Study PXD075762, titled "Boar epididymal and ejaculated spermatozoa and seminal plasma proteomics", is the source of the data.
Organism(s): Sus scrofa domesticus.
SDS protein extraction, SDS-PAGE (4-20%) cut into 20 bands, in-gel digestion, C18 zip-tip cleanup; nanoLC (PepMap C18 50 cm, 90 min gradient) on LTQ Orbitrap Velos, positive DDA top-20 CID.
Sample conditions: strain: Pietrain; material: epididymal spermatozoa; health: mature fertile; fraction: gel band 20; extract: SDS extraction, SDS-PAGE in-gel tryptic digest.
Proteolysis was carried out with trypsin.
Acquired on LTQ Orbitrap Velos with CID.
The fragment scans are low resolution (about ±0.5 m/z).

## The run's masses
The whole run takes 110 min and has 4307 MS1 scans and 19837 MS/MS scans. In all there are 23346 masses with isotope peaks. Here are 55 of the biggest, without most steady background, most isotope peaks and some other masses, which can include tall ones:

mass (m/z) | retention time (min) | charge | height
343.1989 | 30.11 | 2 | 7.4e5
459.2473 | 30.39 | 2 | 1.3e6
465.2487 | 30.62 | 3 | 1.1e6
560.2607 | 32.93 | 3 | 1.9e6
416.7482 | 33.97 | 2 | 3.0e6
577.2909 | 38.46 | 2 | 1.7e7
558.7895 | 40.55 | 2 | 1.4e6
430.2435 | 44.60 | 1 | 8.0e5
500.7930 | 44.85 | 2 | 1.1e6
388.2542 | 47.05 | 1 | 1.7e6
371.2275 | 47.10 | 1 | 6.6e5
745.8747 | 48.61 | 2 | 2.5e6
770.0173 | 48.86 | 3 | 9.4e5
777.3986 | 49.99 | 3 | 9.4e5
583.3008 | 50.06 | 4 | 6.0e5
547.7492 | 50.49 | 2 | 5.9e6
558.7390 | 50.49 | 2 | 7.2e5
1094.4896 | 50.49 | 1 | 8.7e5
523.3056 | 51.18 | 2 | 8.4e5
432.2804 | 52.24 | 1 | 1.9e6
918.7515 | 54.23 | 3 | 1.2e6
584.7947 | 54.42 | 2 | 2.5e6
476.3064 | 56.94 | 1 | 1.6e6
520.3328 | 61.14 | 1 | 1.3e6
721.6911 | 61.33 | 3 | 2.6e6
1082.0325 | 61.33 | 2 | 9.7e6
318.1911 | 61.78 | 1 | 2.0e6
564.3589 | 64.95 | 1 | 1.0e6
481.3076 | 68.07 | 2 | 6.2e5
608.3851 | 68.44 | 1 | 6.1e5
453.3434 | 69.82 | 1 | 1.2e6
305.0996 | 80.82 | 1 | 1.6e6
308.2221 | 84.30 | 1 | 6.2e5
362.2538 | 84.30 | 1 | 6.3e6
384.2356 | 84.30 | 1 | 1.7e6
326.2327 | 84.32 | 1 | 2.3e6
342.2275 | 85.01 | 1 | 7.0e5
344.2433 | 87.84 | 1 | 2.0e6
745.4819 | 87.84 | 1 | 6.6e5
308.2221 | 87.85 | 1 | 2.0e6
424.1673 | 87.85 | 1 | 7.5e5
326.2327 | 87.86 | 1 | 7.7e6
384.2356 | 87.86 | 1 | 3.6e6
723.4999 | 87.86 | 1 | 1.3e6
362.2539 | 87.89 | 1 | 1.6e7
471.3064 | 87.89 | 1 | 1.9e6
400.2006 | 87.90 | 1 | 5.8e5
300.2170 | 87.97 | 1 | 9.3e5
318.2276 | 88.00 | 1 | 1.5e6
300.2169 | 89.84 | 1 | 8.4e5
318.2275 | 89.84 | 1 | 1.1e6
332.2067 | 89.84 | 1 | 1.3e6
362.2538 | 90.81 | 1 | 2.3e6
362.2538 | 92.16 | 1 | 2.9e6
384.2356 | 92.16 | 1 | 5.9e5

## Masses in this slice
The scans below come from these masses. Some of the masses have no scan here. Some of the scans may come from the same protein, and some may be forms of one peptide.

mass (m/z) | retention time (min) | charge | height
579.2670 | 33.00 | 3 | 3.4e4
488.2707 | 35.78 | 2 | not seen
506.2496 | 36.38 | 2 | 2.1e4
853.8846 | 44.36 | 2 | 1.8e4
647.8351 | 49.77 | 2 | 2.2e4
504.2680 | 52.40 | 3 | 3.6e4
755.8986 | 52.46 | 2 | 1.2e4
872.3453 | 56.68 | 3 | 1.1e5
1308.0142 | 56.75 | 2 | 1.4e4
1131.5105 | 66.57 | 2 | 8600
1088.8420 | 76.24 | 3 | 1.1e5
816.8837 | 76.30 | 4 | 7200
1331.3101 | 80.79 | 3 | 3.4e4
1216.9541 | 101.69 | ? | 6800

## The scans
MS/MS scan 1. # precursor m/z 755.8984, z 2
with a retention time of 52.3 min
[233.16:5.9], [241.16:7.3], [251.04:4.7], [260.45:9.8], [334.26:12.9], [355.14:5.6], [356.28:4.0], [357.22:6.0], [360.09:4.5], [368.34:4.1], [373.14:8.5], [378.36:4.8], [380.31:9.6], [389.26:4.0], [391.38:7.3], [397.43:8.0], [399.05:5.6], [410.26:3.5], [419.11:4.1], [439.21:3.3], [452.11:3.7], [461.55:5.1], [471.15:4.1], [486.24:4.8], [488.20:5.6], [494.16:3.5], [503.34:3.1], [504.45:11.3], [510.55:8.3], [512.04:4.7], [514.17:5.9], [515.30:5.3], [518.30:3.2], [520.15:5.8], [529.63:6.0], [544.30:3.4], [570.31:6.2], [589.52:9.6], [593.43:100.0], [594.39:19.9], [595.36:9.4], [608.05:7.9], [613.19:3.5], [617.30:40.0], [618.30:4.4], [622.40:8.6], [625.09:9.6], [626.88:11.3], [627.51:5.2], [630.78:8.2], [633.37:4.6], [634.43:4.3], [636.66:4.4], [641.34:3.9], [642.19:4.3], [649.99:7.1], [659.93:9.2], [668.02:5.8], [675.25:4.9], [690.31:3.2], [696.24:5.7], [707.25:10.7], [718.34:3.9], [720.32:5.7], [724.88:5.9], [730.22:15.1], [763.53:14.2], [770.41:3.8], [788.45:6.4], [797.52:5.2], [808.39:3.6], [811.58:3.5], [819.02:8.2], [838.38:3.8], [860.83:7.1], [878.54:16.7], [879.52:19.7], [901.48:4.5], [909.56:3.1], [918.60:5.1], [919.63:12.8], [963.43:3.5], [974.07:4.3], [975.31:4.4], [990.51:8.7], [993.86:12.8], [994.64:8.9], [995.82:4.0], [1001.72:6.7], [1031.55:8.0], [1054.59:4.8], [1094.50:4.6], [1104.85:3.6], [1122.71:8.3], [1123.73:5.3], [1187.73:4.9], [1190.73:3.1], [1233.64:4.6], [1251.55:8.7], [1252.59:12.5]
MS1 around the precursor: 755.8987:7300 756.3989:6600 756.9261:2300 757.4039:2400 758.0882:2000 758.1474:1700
Explained peaks: 251.04 a2, 518.30 b4-H2O, 593.43 y6 or b5, 617.30 y12++, 1190.73 b11
Possible identities:
* YDRTGIVLSANSSK (confidence 35%)
* MTVRFRSDGSVQK (confidence 5%)
More than one sequence is compatible with the scan.

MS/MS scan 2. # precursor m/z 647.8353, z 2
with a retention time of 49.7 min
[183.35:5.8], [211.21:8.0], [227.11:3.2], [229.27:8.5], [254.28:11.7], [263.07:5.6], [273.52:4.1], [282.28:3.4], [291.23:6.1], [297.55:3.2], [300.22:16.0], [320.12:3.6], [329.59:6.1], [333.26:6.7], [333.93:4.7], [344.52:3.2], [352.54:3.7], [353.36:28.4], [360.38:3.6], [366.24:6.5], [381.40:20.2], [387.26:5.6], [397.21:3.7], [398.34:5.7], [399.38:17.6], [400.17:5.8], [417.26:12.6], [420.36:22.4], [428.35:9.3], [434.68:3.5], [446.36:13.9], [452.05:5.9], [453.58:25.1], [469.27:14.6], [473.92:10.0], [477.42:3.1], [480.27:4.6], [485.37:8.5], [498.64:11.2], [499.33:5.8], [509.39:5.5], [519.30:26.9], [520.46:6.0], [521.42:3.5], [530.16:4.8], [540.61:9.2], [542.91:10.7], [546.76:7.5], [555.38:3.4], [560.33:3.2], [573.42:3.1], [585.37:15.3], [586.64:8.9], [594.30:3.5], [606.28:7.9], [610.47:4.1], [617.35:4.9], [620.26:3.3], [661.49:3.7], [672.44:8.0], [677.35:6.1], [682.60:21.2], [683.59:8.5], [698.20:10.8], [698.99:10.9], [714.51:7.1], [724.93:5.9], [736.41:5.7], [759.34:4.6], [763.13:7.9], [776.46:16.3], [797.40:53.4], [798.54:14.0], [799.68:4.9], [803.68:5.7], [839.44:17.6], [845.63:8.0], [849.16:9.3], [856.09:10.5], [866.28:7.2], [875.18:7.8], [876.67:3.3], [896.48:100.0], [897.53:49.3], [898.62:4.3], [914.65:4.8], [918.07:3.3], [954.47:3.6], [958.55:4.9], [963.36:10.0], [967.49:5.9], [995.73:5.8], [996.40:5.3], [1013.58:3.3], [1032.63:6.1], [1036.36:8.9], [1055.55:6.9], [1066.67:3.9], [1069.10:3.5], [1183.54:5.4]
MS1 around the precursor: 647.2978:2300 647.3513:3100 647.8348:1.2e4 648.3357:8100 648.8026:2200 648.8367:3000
Explained peaks: 211.21 b2-H2O, 229.27 b2, 282.28 b3-H2O, 300.22 b3, 333.26 y3, 381.40 b4-H2O, 399.38 b4, 420.36 y4, 480.27 b5-H2O, 498.64 y9++ or b5, 519.30 y5, 520.46 y5 isotope, 585.37 a6, 682.60 y6, 683.59 y6 isotope, 776.46 b7, 797.40 y7, 798.54 y7 isotope, 896.48 y8, 897.53 y8 isotope, 995.73 y9, 1066.67 y10
Possible identities:
* EVAVVDYVSSAR (confidence 99%)

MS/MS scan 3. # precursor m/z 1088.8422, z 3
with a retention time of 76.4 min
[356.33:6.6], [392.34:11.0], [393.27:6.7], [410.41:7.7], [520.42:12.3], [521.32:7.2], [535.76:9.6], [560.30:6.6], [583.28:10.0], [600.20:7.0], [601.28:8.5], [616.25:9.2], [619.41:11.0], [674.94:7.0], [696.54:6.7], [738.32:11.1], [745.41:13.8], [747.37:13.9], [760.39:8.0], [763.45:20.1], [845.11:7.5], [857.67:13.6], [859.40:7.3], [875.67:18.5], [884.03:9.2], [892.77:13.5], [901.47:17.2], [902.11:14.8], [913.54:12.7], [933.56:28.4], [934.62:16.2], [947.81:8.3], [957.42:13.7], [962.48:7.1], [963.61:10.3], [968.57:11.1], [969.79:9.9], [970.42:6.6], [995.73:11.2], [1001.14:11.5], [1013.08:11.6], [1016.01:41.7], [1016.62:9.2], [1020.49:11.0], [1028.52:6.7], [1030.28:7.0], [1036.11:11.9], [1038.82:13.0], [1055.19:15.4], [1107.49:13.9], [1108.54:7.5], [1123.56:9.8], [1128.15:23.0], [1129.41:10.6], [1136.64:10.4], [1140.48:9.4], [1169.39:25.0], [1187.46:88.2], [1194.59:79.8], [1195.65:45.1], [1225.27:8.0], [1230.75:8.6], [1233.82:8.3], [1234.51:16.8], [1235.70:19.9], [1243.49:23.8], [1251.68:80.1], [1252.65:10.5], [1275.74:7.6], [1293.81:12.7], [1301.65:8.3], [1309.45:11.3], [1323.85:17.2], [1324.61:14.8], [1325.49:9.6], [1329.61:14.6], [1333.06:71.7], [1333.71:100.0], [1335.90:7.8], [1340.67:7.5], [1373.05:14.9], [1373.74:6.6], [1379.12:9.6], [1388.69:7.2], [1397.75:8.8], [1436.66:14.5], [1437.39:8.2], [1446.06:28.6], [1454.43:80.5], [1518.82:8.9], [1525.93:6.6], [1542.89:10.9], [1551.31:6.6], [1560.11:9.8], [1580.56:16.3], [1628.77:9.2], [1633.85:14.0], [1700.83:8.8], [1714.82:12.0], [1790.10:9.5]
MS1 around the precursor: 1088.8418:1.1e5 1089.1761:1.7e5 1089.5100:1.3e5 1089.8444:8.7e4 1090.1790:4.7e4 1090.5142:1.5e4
Explained peaks: 392.34 y4, 520.42 y5, 583.28 b5-NH3, 600.20 b5, 619.41 y6, 745.41 b6-H2O, 763.45 b6, 859.40 y8-NH3, 901.47 y17++, 933.56 y9, 934.62 y9 isotope, 1013.08 y27+++, 1016.01 y19++, 1020.49 y10, 1036.11 b17++, 1107.49 y11, 1108.54 y11 isotope, 1136.64 y21++, 1187.46 y22++, 1194.59 y12, 1195.65 y12 isotope, 1234.51 b10, 1251.68 y23++, 1275.74 y13-H2O, 1293.81 y13, 1323.85 b23++, 1333.06 y24++, 1335.90 b11, 1373.05 b24++, 1437.39 b25++, 1454.43 y26++, 1518.82 y27++
Possible identities:
* DIENQYETQITQIEHEVSSSGQEVQSSAK (confidence 99%)

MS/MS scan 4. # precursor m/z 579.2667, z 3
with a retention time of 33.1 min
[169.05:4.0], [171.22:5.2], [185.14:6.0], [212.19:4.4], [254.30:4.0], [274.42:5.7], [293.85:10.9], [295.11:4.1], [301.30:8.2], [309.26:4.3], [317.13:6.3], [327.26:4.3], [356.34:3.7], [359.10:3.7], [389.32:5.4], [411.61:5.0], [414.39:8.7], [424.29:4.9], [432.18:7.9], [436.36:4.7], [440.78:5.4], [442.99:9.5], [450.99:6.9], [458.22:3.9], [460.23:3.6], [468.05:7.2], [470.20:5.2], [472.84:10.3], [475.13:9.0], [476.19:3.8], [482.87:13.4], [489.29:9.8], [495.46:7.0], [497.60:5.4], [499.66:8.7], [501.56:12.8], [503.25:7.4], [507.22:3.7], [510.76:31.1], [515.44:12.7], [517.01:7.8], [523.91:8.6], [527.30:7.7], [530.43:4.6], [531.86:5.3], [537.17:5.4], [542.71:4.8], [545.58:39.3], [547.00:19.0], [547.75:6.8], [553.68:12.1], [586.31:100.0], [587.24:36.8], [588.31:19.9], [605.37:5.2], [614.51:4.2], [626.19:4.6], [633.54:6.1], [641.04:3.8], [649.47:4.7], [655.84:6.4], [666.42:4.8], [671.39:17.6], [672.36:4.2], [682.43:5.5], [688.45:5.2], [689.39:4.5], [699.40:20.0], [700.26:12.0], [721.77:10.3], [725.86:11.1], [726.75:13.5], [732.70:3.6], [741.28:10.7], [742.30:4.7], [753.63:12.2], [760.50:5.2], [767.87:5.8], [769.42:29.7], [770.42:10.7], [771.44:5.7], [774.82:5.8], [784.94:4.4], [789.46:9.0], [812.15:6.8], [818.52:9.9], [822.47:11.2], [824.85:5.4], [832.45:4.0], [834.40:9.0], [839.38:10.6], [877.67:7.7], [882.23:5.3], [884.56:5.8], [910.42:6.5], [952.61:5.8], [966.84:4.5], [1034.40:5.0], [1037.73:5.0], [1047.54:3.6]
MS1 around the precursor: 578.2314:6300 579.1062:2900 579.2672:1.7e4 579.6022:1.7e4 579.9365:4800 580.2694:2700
Explained peaks: 293.85 y5++, 432.18 y3, 442.99 y7++, 489.29 y4, 545.58 y13+++, 586.31 y5, 587.24 y5 isotope, 671.39 b6-H2O, 672.36 b6-H2O isotope, 699.40 y6, 725.86 y11++, 769.42 y12++, 834.40 b7-H2O, 884.56 y7, 1047.54 y8
Possible identities:
* TPSC(+57.02)DQYK(+57.02)LPGC(+57.02)PR (confidence 90%)

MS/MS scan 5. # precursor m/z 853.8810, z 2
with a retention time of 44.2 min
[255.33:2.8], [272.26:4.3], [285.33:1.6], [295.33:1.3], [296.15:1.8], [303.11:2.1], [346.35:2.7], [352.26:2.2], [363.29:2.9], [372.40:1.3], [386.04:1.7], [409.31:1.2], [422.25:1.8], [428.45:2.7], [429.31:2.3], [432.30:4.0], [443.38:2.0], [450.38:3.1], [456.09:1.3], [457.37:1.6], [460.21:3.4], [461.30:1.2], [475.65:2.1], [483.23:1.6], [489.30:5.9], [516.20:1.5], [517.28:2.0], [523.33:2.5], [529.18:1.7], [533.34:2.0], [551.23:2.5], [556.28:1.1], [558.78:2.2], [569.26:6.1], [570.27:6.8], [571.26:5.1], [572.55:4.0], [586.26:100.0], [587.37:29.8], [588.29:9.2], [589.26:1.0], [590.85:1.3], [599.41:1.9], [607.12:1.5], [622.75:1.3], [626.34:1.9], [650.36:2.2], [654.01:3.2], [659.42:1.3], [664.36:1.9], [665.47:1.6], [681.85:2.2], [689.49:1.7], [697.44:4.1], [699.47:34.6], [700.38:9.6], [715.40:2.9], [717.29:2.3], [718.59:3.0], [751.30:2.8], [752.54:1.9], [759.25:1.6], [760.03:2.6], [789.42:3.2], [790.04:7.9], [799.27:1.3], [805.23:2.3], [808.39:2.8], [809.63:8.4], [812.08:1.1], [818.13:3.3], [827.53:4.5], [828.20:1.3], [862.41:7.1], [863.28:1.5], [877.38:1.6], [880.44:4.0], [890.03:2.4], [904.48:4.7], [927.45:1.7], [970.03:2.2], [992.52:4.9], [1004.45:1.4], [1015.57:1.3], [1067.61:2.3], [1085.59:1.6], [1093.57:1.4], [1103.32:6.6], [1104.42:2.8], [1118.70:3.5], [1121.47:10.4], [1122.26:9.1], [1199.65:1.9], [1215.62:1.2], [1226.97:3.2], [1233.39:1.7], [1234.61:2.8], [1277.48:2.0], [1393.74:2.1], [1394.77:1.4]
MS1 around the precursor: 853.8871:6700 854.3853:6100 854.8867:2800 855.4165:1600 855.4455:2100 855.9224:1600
Compared with scan 4, this peptide measures about 29.03 Da lighter. Recurring here: that scan's y3, y4, y5 and y6.
Explained peaks: 272.26 y2, 432.30 y3, 489.30 y4, 569.26 y5-NH3, 586.26 y5, 587.37 y5 isotope, 697.44 y11++, 699.47 y6, 717.29 b6, 789.42 y13++, 827.53 y7, 862.41 b7-H2O, 880.44 b7, 1118.70 y9, 1121.47 b9, 1393.74 y11, 1394.77 y11 isotope
Possible identities:
* (+27.99)-TPSC(+57.02)DQYKLPGC(+57.02)PR (confidence 90%)

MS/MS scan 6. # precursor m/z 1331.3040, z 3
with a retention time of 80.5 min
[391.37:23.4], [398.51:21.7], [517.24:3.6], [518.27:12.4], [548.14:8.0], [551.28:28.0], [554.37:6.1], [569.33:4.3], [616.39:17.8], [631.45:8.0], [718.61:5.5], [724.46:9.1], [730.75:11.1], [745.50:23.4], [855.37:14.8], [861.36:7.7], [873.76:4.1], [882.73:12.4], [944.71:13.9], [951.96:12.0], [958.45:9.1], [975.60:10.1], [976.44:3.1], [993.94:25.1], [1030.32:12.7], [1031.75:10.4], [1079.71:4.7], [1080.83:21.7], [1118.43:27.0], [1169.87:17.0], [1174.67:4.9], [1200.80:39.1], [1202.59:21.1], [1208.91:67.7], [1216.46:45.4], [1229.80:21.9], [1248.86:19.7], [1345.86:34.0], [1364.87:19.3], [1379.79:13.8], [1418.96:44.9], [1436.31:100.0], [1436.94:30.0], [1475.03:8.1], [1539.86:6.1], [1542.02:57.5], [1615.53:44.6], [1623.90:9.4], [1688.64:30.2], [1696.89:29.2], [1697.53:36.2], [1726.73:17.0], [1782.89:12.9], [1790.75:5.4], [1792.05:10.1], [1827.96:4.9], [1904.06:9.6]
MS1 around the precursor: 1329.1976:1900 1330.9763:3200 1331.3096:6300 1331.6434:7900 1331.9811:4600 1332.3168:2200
Against scan 3, the neutral mass is about 727.39 Da heavier. Shifted by that mass, divided by the ion's charge: that scan's y19++ to 1379.79 (y25++ here), y23++ to 1615.53 (y29++ here), y24++ to 1696.89 (y30++ here).
Explained peaks: 517.24 y4, 616.39 y5, 745.50 y6, 873.76 y7, 944.71 y8, 1031.75 y9, 1079.71 b18++, 1118.43 y10, 1174.67 y31+++, 1208.91 y22++, 1216.46 b10-H2O, 1229.80 y11-NH3 or b33-H2O+++, 1345.86 y12, 1364.87 b24-H2O++, 1379.79 y25++, 1436.31 y26++, 1475.03 y13, 1542.02 y28-H2O++, 1615.53 y29++, 1688.64 b30++, 1696.89 y30++, 1904.06 y18-H2O
Possible identities:
* DIENQYETQITQIEHEVSSSGQ(+0.98)EVQSSAKEVTQLR (confidence 55%)
* DIENQYETQITQ(+0.98)IEHEVSSSGQEVQSSAKEVTQLR (confidence 15%)
* DIENQYETQITQIEHEVSSSGQEVQ(+0.98)SSAKEVTQLR (confidence 5%)
These differ only in where the modification sits.

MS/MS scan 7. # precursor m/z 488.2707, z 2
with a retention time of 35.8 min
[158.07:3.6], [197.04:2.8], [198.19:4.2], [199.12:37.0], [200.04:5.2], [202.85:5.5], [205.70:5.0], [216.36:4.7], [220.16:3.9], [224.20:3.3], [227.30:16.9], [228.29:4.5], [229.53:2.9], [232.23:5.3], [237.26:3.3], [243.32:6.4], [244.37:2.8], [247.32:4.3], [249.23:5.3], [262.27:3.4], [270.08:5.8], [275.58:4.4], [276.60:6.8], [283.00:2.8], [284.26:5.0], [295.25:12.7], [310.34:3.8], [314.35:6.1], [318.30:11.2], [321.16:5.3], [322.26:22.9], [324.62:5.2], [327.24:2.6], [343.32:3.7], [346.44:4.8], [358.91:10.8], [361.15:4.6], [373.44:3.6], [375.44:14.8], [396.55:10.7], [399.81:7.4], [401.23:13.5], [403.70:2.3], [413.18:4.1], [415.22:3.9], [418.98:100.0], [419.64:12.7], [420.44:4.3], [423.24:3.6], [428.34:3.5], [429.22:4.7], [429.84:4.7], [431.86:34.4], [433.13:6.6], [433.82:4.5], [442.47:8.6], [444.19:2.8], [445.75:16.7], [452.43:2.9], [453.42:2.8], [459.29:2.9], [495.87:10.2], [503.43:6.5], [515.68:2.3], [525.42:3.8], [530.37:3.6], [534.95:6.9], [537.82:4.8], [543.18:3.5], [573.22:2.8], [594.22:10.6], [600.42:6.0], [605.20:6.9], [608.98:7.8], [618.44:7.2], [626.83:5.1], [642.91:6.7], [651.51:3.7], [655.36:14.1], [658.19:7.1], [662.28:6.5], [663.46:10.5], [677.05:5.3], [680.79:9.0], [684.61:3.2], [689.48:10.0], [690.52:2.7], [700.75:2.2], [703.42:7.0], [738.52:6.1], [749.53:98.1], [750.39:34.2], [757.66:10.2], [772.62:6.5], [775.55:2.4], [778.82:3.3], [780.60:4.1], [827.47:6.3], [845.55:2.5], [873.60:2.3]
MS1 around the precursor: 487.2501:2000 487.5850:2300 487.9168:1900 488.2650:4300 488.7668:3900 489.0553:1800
Explained peaks: 199.12 a2, 227.30 b2, 314.35 b3, 375.44 y3, 431.86 y8++, 749.53 y7, 750.39 y7 isotope
Possible identities:
* LLSDATVEK (confidence 40%)

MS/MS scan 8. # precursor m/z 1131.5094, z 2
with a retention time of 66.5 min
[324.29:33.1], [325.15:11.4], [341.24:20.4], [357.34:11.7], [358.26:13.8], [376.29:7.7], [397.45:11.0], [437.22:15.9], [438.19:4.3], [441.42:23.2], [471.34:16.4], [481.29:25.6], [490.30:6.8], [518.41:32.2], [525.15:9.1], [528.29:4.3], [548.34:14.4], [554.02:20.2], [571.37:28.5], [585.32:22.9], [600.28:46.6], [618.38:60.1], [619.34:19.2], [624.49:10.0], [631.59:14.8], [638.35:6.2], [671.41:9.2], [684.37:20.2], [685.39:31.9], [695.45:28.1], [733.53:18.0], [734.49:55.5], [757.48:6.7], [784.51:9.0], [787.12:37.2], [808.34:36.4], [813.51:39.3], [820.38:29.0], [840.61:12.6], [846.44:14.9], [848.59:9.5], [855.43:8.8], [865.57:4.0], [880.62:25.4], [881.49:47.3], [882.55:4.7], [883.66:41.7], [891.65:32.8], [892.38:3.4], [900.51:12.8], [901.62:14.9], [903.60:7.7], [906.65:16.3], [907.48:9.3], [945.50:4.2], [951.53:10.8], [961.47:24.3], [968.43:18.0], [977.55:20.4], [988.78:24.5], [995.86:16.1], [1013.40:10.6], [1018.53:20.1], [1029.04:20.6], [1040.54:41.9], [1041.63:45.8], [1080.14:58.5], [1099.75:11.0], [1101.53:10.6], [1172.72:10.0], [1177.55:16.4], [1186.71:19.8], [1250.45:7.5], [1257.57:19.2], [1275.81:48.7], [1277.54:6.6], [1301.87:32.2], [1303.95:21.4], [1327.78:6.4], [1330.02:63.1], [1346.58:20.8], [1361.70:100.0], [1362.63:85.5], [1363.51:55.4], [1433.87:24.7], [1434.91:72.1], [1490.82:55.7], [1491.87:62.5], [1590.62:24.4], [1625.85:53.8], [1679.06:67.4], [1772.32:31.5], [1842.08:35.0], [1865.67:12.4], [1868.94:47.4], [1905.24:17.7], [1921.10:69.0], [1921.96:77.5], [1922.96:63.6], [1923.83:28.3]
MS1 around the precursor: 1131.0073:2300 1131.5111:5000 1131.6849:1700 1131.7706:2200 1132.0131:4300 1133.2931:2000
Explained peaks: 324.29 b3-NH3, 341.24 b3, 437.22 b5-H2O, 438.19 b5-H2O isotope, 490.30 y4, 638.35 y10++, 671.41 b7, 734.49 y6, 881.49 y7, 900.51 b10, 961.47 y18++, 1041.63 y8, 1275.81 y10, 1433.87 y12, 1490.82 y13, 1491.87 y13 isotope, 1625.85 b16-H2O, 1679.06 y15, 1921.96 y18, 1922.96 y18 isotope
Possible identities:
* NLIGGESTGASFSC(+57.02)FDEIN(+0.98)SR (confidence 85%)

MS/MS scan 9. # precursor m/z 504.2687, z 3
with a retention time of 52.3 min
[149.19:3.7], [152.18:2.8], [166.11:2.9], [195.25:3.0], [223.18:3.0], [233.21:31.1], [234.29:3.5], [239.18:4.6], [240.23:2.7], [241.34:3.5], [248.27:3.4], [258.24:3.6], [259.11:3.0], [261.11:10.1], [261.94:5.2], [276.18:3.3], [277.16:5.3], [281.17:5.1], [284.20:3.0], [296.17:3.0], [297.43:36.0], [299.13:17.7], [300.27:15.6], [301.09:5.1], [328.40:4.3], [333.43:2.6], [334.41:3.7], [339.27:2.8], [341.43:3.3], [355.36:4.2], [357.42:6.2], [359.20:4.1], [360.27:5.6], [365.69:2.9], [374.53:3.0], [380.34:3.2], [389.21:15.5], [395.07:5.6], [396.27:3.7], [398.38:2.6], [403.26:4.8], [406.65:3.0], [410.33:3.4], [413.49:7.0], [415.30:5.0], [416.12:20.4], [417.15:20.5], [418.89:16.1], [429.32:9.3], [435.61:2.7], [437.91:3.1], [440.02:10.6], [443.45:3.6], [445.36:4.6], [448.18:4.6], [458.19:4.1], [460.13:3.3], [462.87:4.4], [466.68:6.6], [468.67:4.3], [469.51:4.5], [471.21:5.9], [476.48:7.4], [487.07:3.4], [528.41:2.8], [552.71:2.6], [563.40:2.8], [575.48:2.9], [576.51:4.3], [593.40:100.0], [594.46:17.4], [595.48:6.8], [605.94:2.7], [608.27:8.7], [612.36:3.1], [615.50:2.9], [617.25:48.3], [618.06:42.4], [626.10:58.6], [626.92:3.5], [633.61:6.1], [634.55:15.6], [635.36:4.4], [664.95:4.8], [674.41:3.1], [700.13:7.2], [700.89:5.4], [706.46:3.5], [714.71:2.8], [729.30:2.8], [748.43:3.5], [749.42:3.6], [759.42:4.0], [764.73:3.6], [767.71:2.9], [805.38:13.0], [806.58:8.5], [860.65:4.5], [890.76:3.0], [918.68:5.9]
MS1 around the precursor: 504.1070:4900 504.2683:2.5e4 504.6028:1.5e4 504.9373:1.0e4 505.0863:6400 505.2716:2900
Explained peaks: 261.11 b2-H2O, 297.43 b5++ or y6++, 417.15 b3-H2O or y4-H2O, 593.40 y6, 594.46 y6 isotope, 608.27 y12-H2O++ or y12-NH3++, 617.25 y12++, 805.38 y8 or b7
Possible identities:
* YDRTGIVLSANSSK (confidence 85%)

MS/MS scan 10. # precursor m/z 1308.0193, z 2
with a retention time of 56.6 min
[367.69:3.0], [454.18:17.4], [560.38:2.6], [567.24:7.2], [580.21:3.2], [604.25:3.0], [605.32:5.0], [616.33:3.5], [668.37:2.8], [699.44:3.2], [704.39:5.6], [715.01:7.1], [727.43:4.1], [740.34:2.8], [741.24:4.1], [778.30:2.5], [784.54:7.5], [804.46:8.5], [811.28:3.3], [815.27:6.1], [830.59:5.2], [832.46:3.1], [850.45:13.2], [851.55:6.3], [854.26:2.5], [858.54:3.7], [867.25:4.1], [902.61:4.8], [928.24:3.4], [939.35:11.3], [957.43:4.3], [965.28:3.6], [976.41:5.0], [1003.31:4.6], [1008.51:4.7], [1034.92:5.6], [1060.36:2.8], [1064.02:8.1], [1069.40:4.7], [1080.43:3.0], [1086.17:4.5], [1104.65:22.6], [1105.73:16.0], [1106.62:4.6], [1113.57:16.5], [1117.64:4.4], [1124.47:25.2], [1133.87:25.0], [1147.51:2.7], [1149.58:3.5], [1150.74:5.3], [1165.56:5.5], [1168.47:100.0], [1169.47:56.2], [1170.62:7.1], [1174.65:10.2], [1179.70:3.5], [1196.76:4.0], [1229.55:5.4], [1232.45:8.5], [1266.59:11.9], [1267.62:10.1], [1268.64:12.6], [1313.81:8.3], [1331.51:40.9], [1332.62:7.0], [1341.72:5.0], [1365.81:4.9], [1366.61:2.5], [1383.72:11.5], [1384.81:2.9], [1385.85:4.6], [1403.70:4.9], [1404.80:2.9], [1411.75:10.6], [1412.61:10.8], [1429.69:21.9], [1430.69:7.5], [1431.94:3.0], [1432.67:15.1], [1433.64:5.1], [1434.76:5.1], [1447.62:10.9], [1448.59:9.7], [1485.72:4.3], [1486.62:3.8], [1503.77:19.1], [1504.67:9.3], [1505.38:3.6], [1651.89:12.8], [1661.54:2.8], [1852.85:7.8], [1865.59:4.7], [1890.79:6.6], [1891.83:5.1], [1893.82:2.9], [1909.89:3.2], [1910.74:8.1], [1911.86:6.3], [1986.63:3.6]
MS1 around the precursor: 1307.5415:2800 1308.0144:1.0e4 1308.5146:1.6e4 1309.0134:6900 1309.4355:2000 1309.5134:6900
Explained peaks: 454.18 y3, 567.24 y4, 668.37 y5, 811.28 y6-NH3, 832.46 b8-H2O, 850.45 b8, 851.55 b8 isotope, 939.35 y7-H2O, 957.43 y7, 965.28 b9, 1124.47 y19-H2O++, 1133.87 y19++, 1165.56 b11-H2O, 1168.47 y9, 1169.47 y9 isotope, 1266.59 b12-H2O, 1267.62 b12-H2O isotope, 1331.51 y10, 1332.62 y10 isotope, 1429.69 b13-H2O, 1430.69 b13-H2O isotope, 1432.67 y11, 1433.64 y11 isotope, 1447.62 b13, 1448.59 b13 isotope, 1485.72 y12-H2O, 1503.77 y12, 1504.67 y12 isotope, 1852.85 y15, 1909.89 y16
Possible identities:
* DFSPVC(+57.02)GSDM(+15.99)ATYPNEC(+57.02)TLC(+57.02)M(+15.99)K (confidence 99%)

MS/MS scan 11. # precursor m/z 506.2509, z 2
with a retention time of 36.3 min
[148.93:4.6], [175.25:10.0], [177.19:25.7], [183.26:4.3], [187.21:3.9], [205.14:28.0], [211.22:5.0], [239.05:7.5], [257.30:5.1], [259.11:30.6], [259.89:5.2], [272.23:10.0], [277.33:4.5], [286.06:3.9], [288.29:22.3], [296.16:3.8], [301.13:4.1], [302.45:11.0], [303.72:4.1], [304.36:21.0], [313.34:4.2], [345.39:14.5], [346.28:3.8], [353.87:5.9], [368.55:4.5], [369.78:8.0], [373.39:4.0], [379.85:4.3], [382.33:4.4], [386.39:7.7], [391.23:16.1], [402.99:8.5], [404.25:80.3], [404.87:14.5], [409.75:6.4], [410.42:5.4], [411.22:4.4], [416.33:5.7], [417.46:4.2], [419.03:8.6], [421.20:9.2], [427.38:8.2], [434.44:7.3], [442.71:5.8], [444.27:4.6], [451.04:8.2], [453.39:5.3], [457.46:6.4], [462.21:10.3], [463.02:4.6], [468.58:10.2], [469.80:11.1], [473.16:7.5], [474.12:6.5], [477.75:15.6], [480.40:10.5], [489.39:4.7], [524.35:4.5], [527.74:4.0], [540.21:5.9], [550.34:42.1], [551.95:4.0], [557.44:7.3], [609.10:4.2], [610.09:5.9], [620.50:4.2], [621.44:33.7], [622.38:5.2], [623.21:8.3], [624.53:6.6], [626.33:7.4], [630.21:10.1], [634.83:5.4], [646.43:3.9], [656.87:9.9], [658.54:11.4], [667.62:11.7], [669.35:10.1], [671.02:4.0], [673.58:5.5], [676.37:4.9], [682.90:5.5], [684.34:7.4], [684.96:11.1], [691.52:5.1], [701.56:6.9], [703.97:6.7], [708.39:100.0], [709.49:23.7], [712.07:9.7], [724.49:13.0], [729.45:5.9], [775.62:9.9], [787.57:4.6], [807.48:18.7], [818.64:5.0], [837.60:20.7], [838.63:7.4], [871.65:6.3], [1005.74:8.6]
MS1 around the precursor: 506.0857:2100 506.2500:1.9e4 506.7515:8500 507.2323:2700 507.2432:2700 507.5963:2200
Explained peaks: 175.25 y1, 177.19 a2, 187.21 b2-H2O, 205.14 b2, 288.29 y2, 304.36 b3, 391.23 b4, 404.25 y7++, 444.27 b5-H2O, 462.21 b5, 477.75 y8++, 550.34 y4, 621.44 y5, 622.38 y5 isotope, 708.39 y6, 709.49 y6 isotope, 724.49 b7, 807.48 y7, 837.60 b8, 838.63 b8 isotope
Possible identities:
* GFVSADM(+15.99)IR (confidence 99%)

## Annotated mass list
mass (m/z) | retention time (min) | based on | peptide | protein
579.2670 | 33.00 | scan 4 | TPSC(+57.02)DQYK(+57.02)LPGC(+57.02)PR | SPINK2
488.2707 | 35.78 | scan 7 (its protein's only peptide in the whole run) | LLSDATVEK (only a guess) | FAM50A/XAP5 C-terminal domain-containing protein (A0A8D0QDT4), if the peptide is right (rests on one peptide)
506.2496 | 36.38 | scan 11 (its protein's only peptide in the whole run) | GFVSADM(+15.99)IR | cytochrome-b5 reductase (A0A8D0WV32) (rests on one peptide)
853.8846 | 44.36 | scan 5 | (+27.99)-TPSC(+57.02)DQYKLPGC(+57.02)PR | SPINK2
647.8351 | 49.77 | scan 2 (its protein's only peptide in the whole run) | EVAVVDYVSSAR | PLA2G6 (rests on one peptide)
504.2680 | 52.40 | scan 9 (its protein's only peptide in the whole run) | YDRTGIVLSANSSK | GPN-loop GTPase (A0A8D1WH66) (rests on one peptide)
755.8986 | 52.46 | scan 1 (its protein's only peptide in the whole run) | YDRTGIVLSANSSK (only a guess) | GPN-loop GTPase (A0A8D1WH66), if the peptide is right (rests on one peptide)
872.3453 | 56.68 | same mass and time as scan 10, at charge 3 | DFSPVC(+57.02)GSDM(+15.99)ATYPNEC(+57.02)TLC(+57.02)M(+15.99)K | SPINK2
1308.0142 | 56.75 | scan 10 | DFSPVC(+57.02)GSDM(+15.99)ATYPNEC(+57.02)TLC(+57.02)M(+15.99)K | SPINK2
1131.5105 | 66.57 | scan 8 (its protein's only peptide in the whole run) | NLIGGESTGASFSC(+57.02)FDEIN(+0.98)SR | Disintegrin and metalloproteinase domain-containing protein 5-like (A0A5G2QTR7) (rests on one peptide)
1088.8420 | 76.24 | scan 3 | DIENQYETQITQIEHEVSSSGQEVQSSAK | KRT9 of Homo sapiens (or a close relative), a contaminant
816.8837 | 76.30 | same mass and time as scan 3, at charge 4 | DIENQYETQITQIEHEVSSSGQEVQSSAK | KRT9 of Homo sapiens (or a close relative), a contaminant
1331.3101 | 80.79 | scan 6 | DIENQYETQITQIEHEVSSSGQ(+0.98)EVQSSAKEVTQLR (uncertain) | KRT9 of Homo sapiens (or a close relative), a contaminant, if the peptide is right
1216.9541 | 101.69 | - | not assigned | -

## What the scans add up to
- Scans 4, 5 and 10: 2 peptides of Serine protease inhibitor Kazal-type 1 (SPINK2, A0A4X1TSF7). These scans cover residues 34-69 of its 85 residues.